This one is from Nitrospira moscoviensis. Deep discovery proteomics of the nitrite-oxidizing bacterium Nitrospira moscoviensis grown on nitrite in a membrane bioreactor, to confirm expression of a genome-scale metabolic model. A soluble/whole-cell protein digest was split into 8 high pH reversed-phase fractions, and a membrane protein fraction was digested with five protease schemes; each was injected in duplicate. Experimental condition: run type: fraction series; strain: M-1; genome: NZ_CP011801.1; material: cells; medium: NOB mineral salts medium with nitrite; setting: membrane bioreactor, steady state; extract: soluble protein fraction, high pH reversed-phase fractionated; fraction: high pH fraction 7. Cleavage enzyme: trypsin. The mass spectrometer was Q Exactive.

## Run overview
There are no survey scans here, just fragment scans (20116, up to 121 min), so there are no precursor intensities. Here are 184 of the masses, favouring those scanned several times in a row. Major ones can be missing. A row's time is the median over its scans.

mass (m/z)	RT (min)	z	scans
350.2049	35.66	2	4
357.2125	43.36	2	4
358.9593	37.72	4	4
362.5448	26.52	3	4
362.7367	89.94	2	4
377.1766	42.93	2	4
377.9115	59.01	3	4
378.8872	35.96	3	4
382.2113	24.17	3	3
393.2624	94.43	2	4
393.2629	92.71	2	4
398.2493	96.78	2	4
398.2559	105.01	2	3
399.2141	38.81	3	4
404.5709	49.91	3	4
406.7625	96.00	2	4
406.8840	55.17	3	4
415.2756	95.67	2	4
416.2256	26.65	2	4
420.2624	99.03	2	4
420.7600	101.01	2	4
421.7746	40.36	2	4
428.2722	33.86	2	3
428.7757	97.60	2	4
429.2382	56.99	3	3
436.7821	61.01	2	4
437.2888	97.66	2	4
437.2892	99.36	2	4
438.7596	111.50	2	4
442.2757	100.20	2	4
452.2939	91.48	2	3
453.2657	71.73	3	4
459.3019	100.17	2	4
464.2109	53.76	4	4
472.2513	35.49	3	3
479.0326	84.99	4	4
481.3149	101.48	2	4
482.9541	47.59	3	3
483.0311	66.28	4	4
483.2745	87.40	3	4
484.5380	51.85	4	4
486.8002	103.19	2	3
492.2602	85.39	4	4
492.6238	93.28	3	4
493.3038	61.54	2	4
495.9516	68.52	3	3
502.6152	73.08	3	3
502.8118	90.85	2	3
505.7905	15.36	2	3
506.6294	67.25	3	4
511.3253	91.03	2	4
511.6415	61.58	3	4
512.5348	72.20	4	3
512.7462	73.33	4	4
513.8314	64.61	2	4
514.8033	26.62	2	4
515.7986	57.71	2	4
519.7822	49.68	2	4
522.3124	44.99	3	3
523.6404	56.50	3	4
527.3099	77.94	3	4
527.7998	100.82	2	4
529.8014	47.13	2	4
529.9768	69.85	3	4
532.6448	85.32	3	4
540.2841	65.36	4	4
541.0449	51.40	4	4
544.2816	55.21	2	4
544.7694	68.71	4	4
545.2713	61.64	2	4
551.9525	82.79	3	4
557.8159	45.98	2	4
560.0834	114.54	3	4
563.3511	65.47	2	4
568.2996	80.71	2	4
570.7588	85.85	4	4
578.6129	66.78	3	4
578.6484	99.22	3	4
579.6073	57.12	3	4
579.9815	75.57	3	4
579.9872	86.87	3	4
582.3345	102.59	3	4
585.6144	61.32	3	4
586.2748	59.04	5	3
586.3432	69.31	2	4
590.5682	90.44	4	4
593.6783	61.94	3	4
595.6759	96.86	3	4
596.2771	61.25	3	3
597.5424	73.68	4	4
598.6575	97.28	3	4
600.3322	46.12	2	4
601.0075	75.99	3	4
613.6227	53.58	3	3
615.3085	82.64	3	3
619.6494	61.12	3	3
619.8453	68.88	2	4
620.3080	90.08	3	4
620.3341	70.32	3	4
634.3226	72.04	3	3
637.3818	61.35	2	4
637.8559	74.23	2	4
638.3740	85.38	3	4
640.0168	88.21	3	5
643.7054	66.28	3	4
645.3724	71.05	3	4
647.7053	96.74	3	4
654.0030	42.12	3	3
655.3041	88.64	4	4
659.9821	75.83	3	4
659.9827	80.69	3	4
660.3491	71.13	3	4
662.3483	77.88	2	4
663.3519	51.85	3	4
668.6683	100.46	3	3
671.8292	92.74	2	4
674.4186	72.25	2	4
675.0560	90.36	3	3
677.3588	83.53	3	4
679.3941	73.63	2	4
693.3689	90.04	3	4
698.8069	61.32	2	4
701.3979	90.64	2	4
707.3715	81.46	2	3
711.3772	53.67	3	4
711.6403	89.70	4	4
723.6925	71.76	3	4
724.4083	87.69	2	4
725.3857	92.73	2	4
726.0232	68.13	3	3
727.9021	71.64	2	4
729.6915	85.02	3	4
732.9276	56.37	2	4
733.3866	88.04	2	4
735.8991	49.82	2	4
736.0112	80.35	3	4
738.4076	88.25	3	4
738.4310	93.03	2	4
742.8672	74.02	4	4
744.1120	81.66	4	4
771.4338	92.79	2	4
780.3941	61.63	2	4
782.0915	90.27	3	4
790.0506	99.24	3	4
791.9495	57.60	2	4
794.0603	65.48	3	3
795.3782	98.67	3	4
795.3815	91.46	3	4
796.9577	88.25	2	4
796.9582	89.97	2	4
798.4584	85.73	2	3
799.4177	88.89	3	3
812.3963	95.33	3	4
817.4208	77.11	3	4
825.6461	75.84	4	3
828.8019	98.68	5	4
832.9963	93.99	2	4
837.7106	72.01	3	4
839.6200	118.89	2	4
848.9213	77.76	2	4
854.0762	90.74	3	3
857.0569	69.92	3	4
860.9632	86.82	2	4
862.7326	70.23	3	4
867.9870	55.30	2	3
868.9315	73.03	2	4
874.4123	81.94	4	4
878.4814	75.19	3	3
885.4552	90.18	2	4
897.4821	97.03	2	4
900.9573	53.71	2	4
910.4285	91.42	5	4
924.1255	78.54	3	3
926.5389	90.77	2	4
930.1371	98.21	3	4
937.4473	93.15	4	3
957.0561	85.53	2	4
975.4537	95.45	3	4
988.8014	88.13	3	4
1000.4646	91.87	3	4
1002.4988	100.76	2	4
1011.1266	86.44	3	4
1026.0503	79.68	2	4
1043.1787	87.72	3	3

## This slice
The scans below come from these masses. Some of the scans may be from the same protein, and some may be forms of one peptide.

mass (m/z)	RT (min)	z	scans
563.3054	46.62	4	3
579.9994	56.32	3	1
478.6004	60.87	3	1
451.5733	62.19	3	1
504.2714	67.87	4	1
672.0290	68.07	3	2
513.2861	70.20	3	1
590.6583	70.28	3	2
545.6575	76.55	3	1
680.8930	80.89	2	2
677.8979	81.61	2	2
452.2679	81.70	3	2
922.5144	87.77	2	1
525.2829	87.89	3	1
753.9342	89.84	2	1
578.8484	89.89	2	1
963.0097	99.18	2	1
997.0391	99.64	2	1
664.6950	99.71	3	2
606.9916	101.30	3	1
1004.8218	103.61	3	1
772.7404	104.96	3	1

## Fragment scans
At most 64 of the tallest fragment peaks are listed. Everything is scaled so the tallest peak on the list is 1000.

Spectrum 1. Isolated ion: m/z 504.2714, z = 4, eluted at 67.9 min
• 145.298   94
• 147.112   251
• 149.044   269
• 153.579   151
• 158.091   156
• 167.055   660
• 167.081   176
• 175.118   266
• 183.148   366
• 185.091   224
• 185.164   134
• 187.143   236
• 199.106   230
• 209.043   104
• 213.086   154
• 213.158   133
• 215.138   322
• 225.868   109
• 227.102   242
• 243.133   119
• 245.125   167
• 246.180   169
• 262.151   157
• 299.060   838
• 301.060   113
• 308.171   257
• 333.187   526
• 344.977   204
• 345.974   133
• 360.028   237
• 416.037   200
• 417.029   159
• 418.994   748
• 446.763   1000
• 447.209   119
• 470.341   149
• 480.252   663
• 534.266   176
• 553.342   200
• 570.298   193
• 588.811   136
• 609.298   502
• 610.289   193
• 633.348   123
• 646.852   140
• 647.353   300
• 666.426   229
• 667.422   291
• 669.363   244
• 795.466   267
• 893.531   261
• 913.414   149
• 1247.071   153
Possible sequences:
  TLFHAVKPDPSVLEFASR (confidence 0.99)
Annotated peaks:
175.118  y1
262.151  y2
333.187  y3
480.252  y4
609.298  y5
215.138  b2
570.298  b5
669.363  b6
646.852  b12++
158.091  y1-NH3
245.125  y2-NH3
588.811  b11-NH3++
187.143  a2
308.171  int(HAV)

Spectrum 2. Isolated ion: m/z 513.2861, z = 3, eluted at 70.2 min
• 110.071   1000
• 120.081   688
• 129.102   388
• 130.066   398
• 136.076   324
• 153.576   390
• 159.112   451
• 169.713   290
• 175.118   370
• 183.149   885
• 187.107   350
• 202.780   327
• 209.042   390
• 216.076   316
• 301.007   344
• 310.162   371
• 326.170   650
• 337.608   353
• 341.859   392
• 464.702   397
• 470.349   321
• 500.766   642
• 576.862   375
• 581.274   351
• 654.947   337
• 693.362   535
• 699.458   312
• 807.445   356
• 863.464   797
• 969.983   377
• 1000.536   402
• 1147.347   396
Possible sequences:
  LPLDVHGLGGSVFAR (confidence 0.90)
Annotated peaks:
175.118  y1
693.362  y7
863.464  y9
1000.536  y10
500.766  y10++
310.162  y6-NH3++
183.149  a2
326.170  int(PLD)
110.071  H immonium
120.081  F immonium

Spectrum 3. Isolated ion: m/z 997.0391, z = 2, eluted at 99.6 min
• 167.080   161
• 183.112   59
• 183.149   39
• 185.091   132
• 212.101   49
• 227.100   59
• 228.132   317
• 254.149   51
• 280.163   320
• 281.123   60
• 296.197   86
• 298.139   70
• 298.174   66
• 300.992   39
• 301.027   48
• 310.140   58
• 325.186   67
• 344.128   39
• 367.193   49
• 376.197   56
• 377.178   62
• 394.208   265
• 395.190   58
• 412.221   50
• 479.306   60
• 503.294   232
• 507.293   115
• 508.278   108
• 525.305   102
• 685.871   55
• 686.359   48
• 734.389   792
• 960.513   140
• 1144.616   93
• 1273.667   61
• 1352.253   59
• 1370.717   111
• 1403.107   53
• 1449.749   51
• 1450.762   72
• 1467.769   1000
Possible sequences:
  LNPSLPPEAISAAIDQLSR with an M+1 precursor (confidence 0.99)
Annotated peaks:
503.294  y4
960.513  y9
1144.616  y11
1273.667  y12
1370.717  y13
685.871  y13++
1467.769  y14
734.389  y14++
228.132  b2
325.186  b3
412.221  b4
525.305  b5
1449.749  y14-H2O
1450.762  y14-NH3
394.208  b4-H2O
395.190  b4-NH3
507.293  b5-H2O
508.278  b5-NH3
167.080  int(PS-H2O)
185.091  int(PS)
212.101  int(NP)
227.100  int(PE)
280.163  int(PSL-H2O)
298.139  int(PEA)
298.174  int(PSL)

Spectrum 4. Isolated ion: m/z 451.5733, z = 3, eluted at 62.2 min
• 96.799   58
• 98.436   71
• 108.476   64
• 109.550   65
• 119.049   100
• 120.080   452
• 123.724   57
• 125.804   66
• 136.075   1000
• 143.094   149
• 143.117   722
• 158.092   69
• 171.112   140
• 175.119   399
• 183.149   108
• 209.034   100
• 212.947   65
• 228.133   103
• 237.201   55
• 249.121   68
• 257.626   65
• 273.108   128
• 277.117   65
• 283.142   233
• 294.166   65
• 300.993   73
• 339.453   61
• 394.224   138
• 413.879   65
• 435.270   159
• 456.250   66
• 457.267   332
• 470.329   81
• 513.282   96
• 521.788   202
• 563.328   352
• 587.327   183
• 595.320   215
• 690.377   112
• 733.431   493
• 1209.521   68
Possible sequences:
  YFEGLRPPAFR (confidence 0.99)
Annotated peaks:
175.119  y1
587.327  y5
294.166  y5++
457.267  y8++
521.788  y9++
595.320  y10++
158.092  y1-NH3
513.282  y9-NH3++
283.142  a2
249.121  int(FE-CO)
277.117  int(FE)
456.250  int(EGLR)
120.080  F immonium
136.075  Y immonium
Likely also present: GLGIQFLR (2+), giving b2 171.112, b3 228.133, y3 435.270, y4 563.328, y6 733.431

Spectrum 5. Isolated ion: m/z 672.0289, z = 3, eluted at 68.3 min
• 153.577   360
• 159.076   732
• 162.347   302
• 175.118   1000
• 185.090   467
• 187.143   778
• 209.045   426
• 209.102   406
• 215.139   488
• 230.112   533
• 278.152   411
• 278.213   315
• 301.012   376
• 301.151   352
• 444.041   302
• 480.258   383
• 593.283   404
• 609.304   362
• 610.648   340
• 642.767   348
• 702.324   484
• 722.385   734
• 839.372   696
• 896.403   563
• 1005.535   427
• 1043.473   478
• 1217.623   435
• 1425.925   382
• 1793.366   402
Same neutral mass as scan 1, in a different charge state and at about the same time. Shared peaks include that scan's b2, y1, y4 and y5.
Possible sequences:
  TLFHAVKPDPSVLEFASR (confidence 0.90)
Annotated peaks:
175.118  y1
480.258  y4
609.304  y5
722.385  y6
1005.535  y9
1217.623  y11
215.139  b2
187.143  a2

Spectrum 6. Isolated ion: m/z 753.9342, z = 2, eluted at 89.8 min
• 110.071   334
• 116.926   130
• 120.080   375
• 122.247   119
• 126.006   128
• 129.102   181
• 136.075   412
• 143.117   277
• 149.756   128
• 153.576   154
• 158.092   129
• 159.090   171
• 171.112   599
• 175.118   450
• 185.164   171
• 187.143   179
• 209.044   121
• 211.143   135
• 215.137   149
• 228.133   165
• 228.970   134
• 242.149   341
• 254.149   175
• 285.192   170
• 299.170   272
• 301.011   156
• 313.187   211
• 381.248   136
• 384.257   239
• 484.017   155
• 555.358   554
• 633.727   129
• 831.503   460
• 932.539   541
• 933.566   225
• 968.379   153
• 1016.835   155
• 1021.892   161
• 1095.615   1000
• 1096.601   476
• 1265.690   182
Possible sequences:
  VAAGIYTYLPLGLR (confidence 0.99)
Annotated peaks:
175.118  y1
555.358  y5
831.503  y7
1095.615  y9
171.112  b2
242.149  b3
299.170  b4
158.092  y1-NH3
143.117  a2
211.143  int(LP)
313.187  int(AAGI)
381.248  int(LPLG)
136.075  Y immonium

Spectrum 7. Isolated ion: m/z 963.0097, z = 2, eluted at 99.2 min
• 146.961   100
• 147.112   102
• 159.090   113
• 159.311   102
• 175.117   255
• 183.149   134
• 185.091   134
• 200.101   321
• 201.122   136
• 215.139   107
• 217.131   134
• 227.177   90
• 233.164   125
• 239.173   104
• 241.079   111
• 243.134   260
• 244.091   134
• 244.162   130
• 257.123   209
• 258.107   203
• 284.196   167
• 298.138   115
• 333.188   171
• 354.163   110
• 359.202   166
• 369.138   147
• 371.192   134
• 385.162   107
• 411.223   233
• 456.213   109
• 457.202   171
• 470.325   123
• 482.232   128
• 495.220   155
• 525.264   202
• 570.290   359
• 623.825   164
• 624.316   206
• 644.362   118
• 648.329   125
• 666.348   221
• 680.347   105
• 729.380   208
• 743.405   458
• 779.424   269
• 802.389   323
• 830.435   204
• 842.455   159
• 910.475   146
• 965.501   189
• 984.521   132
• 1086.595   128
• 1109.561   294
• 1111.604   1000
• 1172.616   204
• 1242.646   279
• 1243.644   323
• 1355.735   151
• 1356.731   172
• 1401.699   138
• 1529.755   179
Possible sequences:
  AGAQELLMPIASPAELWK (confidence 0.99)
Annotated peaks:
147.112  y1
333.188  y2
743.405  y6
830.435  y7
1111.604  y10
1242.646  y11
1355.735  y12
200.101  b3
457.202  b5
570.290  b6
666.348  b7-NH3
257.123  int(GAQ)
298.138  int(PAE)
371.192  int(QEL)
411.223  int(PAEL)
159.090  W immonium
1243.644  y11 13C
1356.731  y12 13C

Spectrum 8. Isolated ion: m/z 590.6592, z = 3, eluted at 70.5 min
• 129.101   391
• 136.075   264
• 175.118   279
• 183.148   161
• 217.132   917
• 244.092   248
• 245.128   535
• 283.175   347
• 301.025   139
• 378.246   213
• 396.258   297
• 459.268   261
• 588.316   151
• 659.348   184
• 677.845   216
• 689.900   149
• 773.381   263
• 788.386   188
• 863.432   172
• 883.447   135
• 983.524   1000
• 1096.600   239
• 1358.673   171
Possible sequences:
  FPFPGKLPLNAEVANR (confidence 0.99)
Annotated peaks:
175.118  y1
459.268  y4
588.316  y5
659.348  y6
773.381  y7
983.524  y9
1096.600  y10
689.900  y13++
245.128  b2
217.132  a2
283.175  int(PGK)
396.258  int(PGKL)

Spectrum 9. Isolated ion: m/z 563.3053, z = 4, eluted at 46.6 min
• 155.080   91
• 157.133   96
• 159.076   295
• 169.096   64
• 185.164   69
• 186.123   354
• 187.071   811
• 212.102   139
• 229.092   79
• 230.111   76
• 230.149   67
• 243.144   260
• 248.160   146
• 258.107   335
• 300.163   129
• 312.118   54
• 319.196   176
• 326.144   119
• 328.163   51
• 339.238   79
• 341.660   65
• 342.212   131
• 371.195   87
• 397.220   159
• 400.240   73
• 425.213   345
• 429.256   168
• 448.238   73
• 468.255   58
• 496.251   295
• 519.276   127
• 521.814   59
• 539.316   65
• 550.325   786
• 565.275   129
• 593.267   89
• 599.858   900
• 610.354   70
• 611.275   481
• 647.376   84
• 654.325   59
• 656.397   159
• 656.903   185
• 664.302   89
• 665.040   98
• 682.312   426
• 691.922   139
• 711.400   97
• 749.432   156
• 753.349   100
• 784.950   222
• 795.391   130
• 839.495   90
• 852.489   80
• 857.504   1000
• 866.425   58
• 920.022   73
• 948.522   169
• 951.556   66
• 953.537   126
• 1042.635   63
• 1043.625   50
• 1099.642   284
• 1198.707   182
Possible sequences: unknown

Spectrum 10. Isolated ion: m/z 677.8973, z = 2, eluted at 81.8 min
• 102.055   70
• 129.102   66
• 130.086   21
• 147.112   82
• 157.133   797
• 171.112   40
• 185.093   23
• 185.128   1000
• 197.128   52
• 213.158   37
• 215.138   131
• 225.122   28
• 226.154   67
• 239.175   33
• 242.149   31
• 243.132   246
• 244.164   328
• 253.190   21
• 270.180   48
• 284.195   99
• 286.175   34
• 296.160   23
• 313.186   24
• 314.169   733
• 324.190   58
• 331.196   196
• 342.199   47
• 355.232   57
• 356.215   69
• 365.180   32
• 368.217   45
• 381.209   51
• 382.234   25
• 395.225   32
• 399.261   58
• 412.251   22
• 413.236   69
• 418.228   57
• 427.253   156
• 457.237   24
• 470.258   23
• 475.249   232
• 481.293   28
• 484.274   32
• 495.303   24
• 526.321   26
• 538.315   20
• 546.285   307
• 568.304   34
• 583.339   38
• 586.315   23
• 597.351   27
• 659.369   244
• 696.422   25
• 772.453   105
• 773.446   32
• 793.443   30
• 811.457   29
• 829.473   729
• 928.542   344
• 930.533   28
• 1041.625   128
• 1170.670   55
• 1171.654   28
Possible sequences:
  ALELVGLLAGSSPK (confidence 0.90)
Annotated peaks:
147.112  y1
244.164  y2
331.196  y3
418.228  y4
475.249  y5
546.285  y6
659.369  y7
772.453  y8
829.473  y9
928.542  y10
1041.625  y11
1170.670  y12
185.128  b2
314.169  b3
427.253  b4
526.321  b5
583.339  b6
696.422  b7
129.102  y1-H2O
130.086  y1-NH3
226.154  y2-H2O
313.186  y3-H2O
457.237  y5-H2O
811.457  y9-H2O
296.160  b3-H2O
157.133  a2
286.175  a3
399.261  a4
171.112  int(GL)
213.158  int(LV)
215.138  int(LE-CO)
225.122  int(LE-H2O)
242.149  int(LAG)
243.132  int(LE)
270.180  int(LVG)
284.195  int(GLL)
324.190  int(ELV-H2O)
342.199  int(ELV)
355.232  int(GLLA)
356.215  int(LEL)
102.055  E immonium

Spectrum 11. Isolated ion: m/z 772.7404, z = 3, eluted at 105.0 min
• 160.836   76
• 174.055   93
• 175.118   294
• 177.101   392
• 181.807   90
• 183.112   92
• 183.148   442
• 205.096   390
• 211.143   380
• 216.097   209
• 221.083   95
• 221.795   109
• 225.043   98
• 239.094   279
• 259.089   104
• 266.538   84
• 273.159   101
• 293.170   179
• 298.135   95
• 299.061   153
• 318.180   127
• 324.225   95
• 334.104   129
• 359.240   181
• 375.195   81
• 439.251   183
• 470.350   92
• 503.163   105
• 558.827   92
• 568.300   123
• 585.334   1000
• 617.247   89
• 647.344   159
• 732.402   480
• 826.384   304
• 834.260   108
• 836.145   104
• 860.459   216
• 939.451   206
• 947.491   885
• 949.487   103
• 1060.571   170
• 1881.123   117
Possible sequences:
  GFLPLIDEEELLSQFPELAR (confidence 0.90)
Annotated peaks:
175.118  y1
359.240  y3
585.334  y5
293.170  y5++
732.402  y6
860.459  y7
947.491  y8
1060.571  y9
205.096  b2
318.180  b3
177.101  a2
183.148  int(LP-CO)
211.143  int(LP)
216.097  int(SQ)
324.225  int(LPL)
439.251  int(PLID)
503.163  int(DEEE)

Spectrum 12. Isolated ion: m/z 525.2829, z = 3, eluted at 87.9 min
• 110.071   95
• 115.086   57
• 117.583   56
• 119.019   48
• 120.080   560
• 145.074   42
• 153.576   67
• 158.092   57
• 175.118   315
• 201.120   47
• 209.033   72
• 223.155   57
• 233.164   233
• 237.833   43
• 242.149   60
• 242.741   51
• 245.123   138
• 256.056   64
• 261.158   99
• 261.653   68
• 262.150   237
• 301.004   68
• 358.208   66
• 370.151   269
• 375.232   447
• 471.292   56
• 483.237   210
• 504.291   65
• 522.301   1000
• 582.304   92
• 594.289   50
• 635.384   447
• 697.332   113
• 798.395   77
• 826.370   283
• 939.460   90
Possible sequences:
  MTHIVDELLFLSR (confidence 0.99)
Annotated peaks:
175.118  y1
262.150  y2
375.232  y3
522.301  y4
261.653  y4++
635.384  y5
370.151  b3
483.237  b4
582.304  b5
697.332  b6
826.370  b7
939.460  b8
158.092  y1-NH3
245.123  y2-NH3
358.208  y3-NH3
504.291  y4-H2O
233.164  int(LF-CO)
261.158  int(LF)
110.071  H immonium
120.080  F immonium

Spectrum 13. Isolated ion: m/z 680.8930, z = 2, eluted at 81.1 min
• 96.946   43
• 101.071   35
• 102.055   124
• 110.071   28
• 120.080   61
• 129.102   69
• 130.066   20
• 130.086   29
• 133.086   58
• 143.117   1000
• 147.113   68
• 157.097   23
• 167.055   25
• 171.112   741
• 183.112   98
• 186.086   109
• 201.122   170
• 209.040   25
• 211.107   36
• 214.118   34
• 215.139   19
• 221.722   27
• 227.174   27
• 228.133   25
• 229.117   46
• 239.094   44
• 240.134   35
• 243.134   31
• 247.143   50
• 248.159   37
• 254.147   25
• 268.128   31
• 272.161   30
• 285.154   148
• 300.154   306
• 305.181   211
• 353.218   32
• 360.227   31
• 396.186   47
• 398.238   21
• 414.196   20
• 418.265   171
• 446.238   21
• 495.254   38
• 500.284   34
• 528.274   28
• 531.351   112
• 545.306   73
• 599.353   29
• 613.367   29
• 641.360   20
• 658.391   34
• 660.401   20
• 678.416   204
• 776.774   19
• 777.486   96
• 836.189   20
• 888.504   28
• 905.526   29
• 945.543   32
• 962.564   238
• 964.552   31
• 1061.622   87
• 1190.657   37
Possible sequences:
  GIEVGQVFLLGTK (confidence 0.99)
Annotated peaks:
147.113  y1
248.159  y2
305.181  y3
418.265  y4
531.351  y5
678.416  y6
777.486  y7
962.564  y9
1061.622  y10
171.112  b2
300.154  b3
129.102  y1-H2O
130.086  y1-NH3
660.401  y6-H2O
945.543  y9-NH3
143.117  a2
272.161  a3
157.097  int(VG)
186.086  int(GQ)
201.122  int(EV-CO)
211.107  int(EV-H2O)
215.139  int(IE-CO)
227.174  int(LL)
228.133  int(QV)
229.117  int(EV)
243.134  int(IE)
247.143  int(VF)
285.154  int(VGQ)
360.227  int(VFL)
414.196  int(EVGQ)
101.071  Q immonium
102.055  E immonium
120.080  F immonium

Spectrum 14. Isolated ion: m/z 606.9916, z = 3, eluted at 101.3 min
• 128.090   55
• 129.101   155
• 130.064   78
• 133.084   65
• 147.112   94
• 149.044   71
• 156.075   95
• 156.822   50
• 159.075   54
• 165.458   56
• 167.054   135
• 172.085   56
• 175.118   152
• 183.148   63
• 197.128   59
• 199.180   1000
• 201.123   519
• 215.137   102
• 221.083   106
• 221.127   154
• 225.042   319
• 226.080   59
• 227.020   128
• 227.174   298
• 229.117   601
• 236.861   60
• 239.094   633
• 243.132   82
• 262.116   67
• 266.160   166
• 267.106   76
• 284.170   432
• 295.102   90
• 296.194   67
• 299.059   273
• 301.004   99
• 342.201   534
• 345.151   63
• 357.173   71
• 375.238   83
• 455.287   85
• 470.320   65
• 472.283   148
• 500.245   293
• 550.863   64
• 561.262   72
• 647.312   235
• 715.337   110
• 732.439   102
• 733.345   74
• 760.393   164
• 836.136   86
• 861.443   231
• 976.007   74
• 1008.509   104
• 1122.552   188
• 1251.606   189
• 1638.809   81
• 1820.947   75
Possible sequences:
  LLDLLENFTLFSEHK (confidence 0.99)
Annotated peaks:
147.112  y1
284.170  y2
500.245  y4
647.312  y5
760.393  y6
861.443  y7
1008.509  y8
1122.552  y9
1251.606  y10
227.174  b2
342.201  b3
455.287  b4
129.101  y1-H2O
266.160  y2-H2O
199.180  a2
357.173  int(LEN)

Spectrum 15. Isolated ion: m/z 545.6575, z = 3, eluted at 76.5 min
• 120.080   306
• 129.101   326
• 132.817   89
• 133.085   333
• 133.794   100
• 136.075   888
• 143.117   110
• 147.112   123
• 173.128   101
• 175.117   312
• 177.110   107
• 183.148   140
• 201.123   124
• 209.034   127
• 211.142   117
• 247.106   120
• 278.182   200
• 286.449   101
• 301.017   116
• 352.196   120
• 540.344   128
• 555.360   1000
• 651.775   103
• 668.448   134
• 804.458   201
Possible sequences:
  KVAAGIYTYLPLGLR (confidence 0.90)
Annotated peaks:
175.117  y1
555.360  y5
278.182  y5++
668.448  y6
540.344  b6
804.458  b8
211.142  b2-NH3
177.110  b4-NH3++
136.075  Y immonium

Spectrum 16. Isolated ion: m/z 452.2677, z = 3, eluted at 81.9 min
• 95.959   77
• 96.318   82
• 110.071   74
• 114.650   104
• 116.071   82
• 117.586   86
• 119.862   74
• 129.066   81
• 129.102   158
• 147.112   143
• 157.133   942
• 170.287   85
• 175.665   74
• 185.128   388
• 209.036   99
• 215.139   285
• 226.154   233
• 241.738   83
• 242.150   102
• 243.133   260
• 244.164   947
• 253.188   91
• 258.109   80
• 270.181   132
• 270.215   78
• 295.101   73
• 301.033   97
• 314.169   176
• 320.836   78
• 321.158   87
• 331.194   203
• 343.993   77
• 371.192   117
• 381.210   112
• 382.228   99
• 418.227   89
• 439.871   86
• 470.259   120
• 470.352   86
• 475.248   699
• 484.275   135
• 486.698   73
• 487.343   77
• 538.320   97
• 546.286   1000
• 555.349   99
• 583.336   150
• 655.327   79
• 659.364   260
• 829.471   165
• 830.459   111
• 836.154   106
Same neutral mass as scan 10, in a different charge state and at about the same time. Recurring here: scan 10's y1, y2, y3, y4, y5, y6, y7 and y9.
Possible sequences:
  ALELVGLLAGSSPK (confidence 0.90)
Annotated peaks:
147.112  y1
244.164  y2
331.194  y3
418.227  y4
475.248  y5
546.286  y6
659.364  y7
829.471  y9
185.128  b2
314.169  b3
583.336  b6
129.102  y1-H2O
226.154  y2-H2O
157.133  a2
555.349  a6
129.066  int(AG)
215.139  int(LE-CO)
242.150  int(LAG)
243.133  int(LE)
270.181  int(LVG)

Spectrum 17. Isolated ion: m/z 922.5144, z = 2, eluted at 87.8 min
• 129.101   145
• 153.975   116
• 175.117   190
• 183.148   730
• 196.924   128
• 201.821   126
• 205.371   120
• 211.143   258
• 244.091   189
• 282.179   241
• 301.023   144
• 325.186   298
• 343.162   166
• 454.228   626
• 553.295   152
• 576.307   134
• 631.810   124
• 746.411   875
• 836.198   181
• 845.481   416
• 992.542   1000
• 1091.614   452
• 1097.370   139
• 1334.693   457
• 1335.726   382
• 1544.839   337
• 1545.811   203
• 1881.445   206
Possible sequences:
  LSVPINEVFVGSTGVIGR (confidence 0.90)
Annotated peaks:
175.117  y1
746.411  y8
845.481  y9
992.542  y10
1091.614  y11
1334.693  y13
1544.839  y15
282.179  b3-H2O
183.148  int(PI-CO)
211.143  int(PI)
244.091  int(NE)
325.186  int(PIN)
454.228  int(PINE)
553.295  int(PINEV)

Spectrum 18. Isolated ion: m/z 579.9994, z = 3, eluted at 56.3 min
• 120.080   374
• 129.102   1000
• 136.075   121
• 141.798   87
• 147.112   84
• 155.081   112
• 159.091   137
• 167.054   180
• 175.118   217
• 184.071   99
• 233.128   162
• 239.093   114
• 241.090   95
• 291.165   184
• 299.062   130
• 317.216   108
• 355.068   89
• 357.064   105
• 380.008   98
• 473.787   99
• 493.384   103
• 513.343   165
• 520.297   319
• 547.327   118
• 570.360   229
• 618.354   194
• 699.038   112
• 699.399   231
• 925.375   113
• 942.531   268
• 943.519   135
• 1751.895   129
Possible sequences:
  VKELTGAPPGFAGPVGLK (confidence 0.90)
Annotated peaks:
147.112  y1
317.216  y3
570.360  y6
942.531  y10
520.297  y11++
699.399  b7
129.102  y1-H2O
120.080  F immonium

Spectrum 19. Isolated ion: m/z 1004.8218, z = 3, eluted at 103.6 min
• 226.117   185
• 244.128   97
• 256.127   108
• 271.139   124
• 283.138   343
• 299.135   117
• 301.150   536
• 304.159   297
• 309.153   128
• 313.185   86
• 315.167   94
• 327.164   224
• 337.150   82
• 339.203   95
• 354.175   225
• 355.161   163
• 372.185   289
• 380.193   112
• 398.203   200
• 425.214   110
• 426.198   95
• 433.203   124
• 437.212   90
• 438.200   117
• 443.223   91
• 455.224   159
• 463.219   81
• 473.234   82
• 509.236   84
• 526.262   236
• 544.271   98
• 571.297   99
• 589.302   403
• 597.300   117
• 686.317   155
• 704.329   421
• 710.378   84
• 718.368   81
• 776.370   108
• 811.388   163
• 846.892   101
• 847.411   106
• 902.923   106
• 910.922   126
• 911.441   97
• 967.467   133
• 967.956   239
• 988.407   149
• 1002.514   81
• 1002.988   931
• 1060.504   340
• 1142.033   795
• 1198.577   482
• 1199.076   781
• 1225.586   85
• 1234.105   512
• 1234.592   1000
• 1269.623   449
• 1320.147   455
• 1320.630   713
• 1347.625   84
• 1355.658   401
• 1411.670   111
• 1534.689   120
Possible sequences:
  TAQATAALYDALQAAGFEVLWDDREER with an M+2 precursor (confidence 0.99)
Annotated peaks:
304.159  y2
433.203  y3
589.302  y4
704.329  y5
811.388  y13++
846.892  y14++
910.922  y15++
967.467  y16++
1002.988  y17++
1060.504  y18++
1142.033  y19++
1198.577  y20++
1234.105  y21++
1269.623  y22++
1320.147  y23++
1355.658  y24++
301.150  b3
372.185  b4
473.234  b5
544.271  b6
571.297  y4-H2O
686.317  y5-H2O
988.407  y7-NH3
1225.586  y21-NH3++
283.138  b3-H2O
354.175  b4-H2O
355.161  b4-NH3
455.224  b5-H2O
526.262  b6-H2O
597.300  b7-H2O
710.378  b8-H2O
226.117  int(ATA-H2O)
244.128  int(ATA)
271.139  int(AQA)
313.185  int(ALQ)
315.167  int(ATAA)
463.219  int(ALYD)
1199.076  y20++ 13C

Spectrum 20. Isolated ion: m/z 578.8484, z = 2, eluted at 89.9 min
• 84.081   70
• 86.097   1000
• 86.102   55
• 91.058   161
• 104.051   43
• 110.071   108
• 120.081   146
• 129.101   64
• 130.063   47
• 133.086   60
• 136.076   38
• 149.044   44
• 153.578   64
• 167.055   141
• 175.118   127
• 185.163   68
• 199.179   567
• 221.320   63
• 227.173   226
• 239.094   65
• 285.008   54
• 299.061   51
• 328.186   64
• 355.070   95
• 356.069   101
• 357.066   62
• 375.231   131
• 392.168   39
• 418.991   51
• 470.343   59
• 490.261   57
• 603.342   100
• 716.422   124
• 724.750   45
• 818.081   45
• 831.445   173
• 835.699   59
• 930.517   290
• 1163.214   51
Possible sequences:
  LIVDLLDLSR (confidence 0.99)
Annotated peaks:
175.118  y1
375.231  y3
490.261  y4
603.342  y5
716.422  y6
831.445  y7
930.517  y8
227.173  b2
199.179  a2
328.186  int(IVD)
86.097  L/I immonium

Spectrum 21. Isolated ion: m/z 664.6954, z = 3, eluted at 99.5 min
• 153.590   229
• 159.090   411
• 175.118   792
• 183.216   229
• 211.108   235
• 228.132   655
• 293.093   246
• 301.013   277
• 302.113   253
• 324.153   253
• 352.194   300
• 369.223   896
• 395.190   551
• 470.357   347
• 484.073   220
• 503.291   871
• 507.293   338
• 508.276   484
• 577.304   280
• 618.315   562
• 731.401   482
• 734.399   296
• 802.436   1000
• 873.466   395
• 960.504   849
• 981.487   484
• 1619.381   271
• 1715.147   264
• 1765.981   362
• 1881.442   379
Possible sequences:
  LNPSLPPEAISAAIDQLSR (confidence 0.99)
Annotated peaks:
175.118  y1
503.291  y4
618.315  y5
731.401  y6
802.436  y7
873.466  y8
960.504  y9
734.399  y14++
228.132  b2
211.108  b2-NH3
395.190  b4-NH3
507.293  b5-H2O
508.276  b5-NH3
324.153  int(PPE)

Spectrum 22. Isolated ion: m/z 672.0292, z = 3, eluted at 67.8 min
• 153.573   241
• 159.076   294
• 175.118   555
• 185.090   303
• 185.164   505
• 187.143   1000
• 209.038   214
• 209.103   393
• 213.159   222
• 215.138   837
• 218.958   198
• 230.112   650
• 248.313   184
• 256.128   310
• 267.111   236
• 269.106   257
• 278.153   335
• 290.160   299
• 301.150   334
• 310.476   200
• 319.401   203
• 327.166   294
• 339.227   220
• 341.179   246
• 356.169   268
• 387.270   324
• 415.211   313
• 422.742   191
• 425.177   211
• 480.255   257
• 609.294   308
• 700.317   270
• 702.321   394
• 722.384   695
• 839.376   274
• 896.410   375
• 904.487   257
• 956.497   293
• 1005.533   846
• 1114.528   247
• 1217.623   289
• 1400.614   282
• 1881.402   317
Same precursor as scan 5 and at about the same time. The peaks in common include that scan's b2, y1, y4, y5, y6, y9 and y11.
Possible sequences:
  TLFHAVKPDPSVLEFASR (confidence 0.90)
Annotated peaks:
175.118  y1
480.255  y4
609.294  y5
722.384  y6
1005.533  y9
1217.623  y11
215.138  b2
187.143  a2
341.179  int(KPD)
356.169  int(FHA)

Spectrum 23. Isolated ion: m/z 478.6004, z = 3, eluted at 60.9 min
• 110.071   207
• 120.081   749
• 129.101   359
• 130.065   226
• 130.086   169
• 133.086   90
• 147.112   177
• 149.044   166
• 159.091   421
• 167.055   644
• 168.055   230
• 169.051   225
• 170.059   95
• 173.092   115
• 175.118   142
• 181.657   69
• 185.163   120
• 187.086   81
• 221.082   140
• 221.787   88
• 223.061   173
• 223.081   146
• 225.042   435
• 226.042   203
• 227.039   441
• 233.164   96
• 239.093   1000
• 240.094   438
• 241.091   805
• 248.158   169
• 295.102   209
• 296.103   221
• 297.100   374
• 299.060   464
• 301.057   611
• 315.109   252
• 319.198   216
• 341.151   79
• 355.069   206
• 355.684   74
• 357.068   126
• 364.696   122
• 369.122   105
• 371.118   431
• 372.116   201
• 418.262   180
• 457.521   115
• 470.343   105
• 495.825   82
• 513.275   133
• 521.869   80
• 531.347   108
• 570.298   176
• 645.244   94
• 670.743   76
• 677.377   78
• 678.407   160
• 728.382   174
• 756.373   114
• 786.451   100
Possible sequences:
  LRQDGWFLVATK (confidence 0.99)
Annotated peaks:
147.112  y1
248.158  y2
319.198  y3
418.262  y4
531.347  y5
678.407  y6
513.275  b4
570.298  b5
756.373  b6
129.101  y1-H2O
130.086  y1-NH3
728.382  a6
120.081  F immonium
159.091  W immonium

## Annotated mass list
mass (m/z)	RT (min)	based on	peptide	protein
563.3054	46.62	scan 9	unassigned	-
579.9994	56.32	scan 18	VKELTGAPPGFAGPVGLK	proS
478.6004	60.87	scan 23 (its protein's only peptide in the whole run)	LRQDGWFLVATK	Putative periplasmic or secreted lipoprotein (A0A0K2GIN3) (rests on one peptide)
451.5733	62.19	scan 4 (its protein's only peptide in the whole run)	YFEGLRPPAFR	VWFA domain-containing protein (A0A0K2GIM2) (rests on one peptide)
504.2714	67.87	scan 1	TLFHAVKPDPSVLEFASR	Type I restriction enzyme endonuclease subunit (A0A0K2GA96)
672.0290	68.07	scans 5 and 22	TLFHAVKPDPSVLEFASR	Type I restriction enzyme endonuclease subunit (A0A0K2GA96)
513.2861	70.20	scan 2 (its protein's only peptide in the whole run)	LPLDVHGLGGSVFAR	HTH luxR-type domain-containing protein (A0A0K2GBI5) (rests on one peptide)
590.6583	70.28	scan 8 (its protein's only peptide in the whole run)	FPFPGKLPLNAEVANR	Putative heavy metal efflux pump protein CzcC (A0A0K2GFD8) (rests on one peptide)
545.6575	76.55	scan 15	KVAAGIYTYLPLGLR	proS
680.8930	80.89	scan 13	GIEVGQVFLLGTK	proS
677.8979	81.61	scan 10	ALELVGLLAGSSPK	Uncharacterized protein (A0A0K2GK18)
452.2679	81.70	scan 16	ALELVGLLAGSSPK	Uncharacterized protein (A0A0K2GK18)
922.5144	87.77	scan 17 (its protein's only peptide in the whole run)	LSVPINEVFVGSTGVIGR	argJ (rests on one peptide)
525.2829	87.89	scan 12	MTHIVDELLFLSR	cztS
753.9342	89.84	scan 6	VAAGIYTYLPLGLR	proS
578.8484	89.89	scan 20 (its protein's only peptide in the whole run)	LIVDLLDLSR	histidine kinase (A0A0K2GBF4) (rests on one peptide)
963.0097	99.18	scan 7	AGAQELLMPIASPAELWK	proS
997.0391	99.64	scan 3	LNPSLPPEAISAAIDQLSR with an M+1 precursor	Type I restriction enzyme endonuclease subunit (A0A0K2GA96)
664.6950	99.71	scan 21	LNPSLPPEAISAAIDQLSR	Type I restriction enzyme endonuclease subunit (A0A0K2GA96)
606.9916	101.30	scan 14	LLDLLENFTLFSEHK	Type I restriction enzyme endonuclease subunit (A0A0K2GA96)
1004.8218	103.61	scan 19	TAQATAALYDALQAAGFEVLWDDREER with an M+2 precursor	proS
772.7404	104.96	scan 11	GFLPLIDEEELLSQFPELAR	cztS

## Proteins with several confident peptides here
- Scans 1, 3, 5, 14, 21 and 22: 3 peptides of Type I restriction enzyme endonuclease subunit (NITMOv2_1464, A0A0K2GA96). These scans cover residues 61-79, 245-259 and 792-809 of its 1060 residues.
- Scans 6, 7, 13, 15, 18 and 19: 6 peptides of Proline--tRNA ligase (proS, A0A0K2GAC6). These scans cover residues 34-48, 64-81, 322-339, 403-415 and 482-508 of its 567 residues.
- Scans 11 and 12: 2 peptides of histidine kinase (cztS, A0A0K2G7R8). These scans cover residues 57-76 and 291-303 of its 467 residues.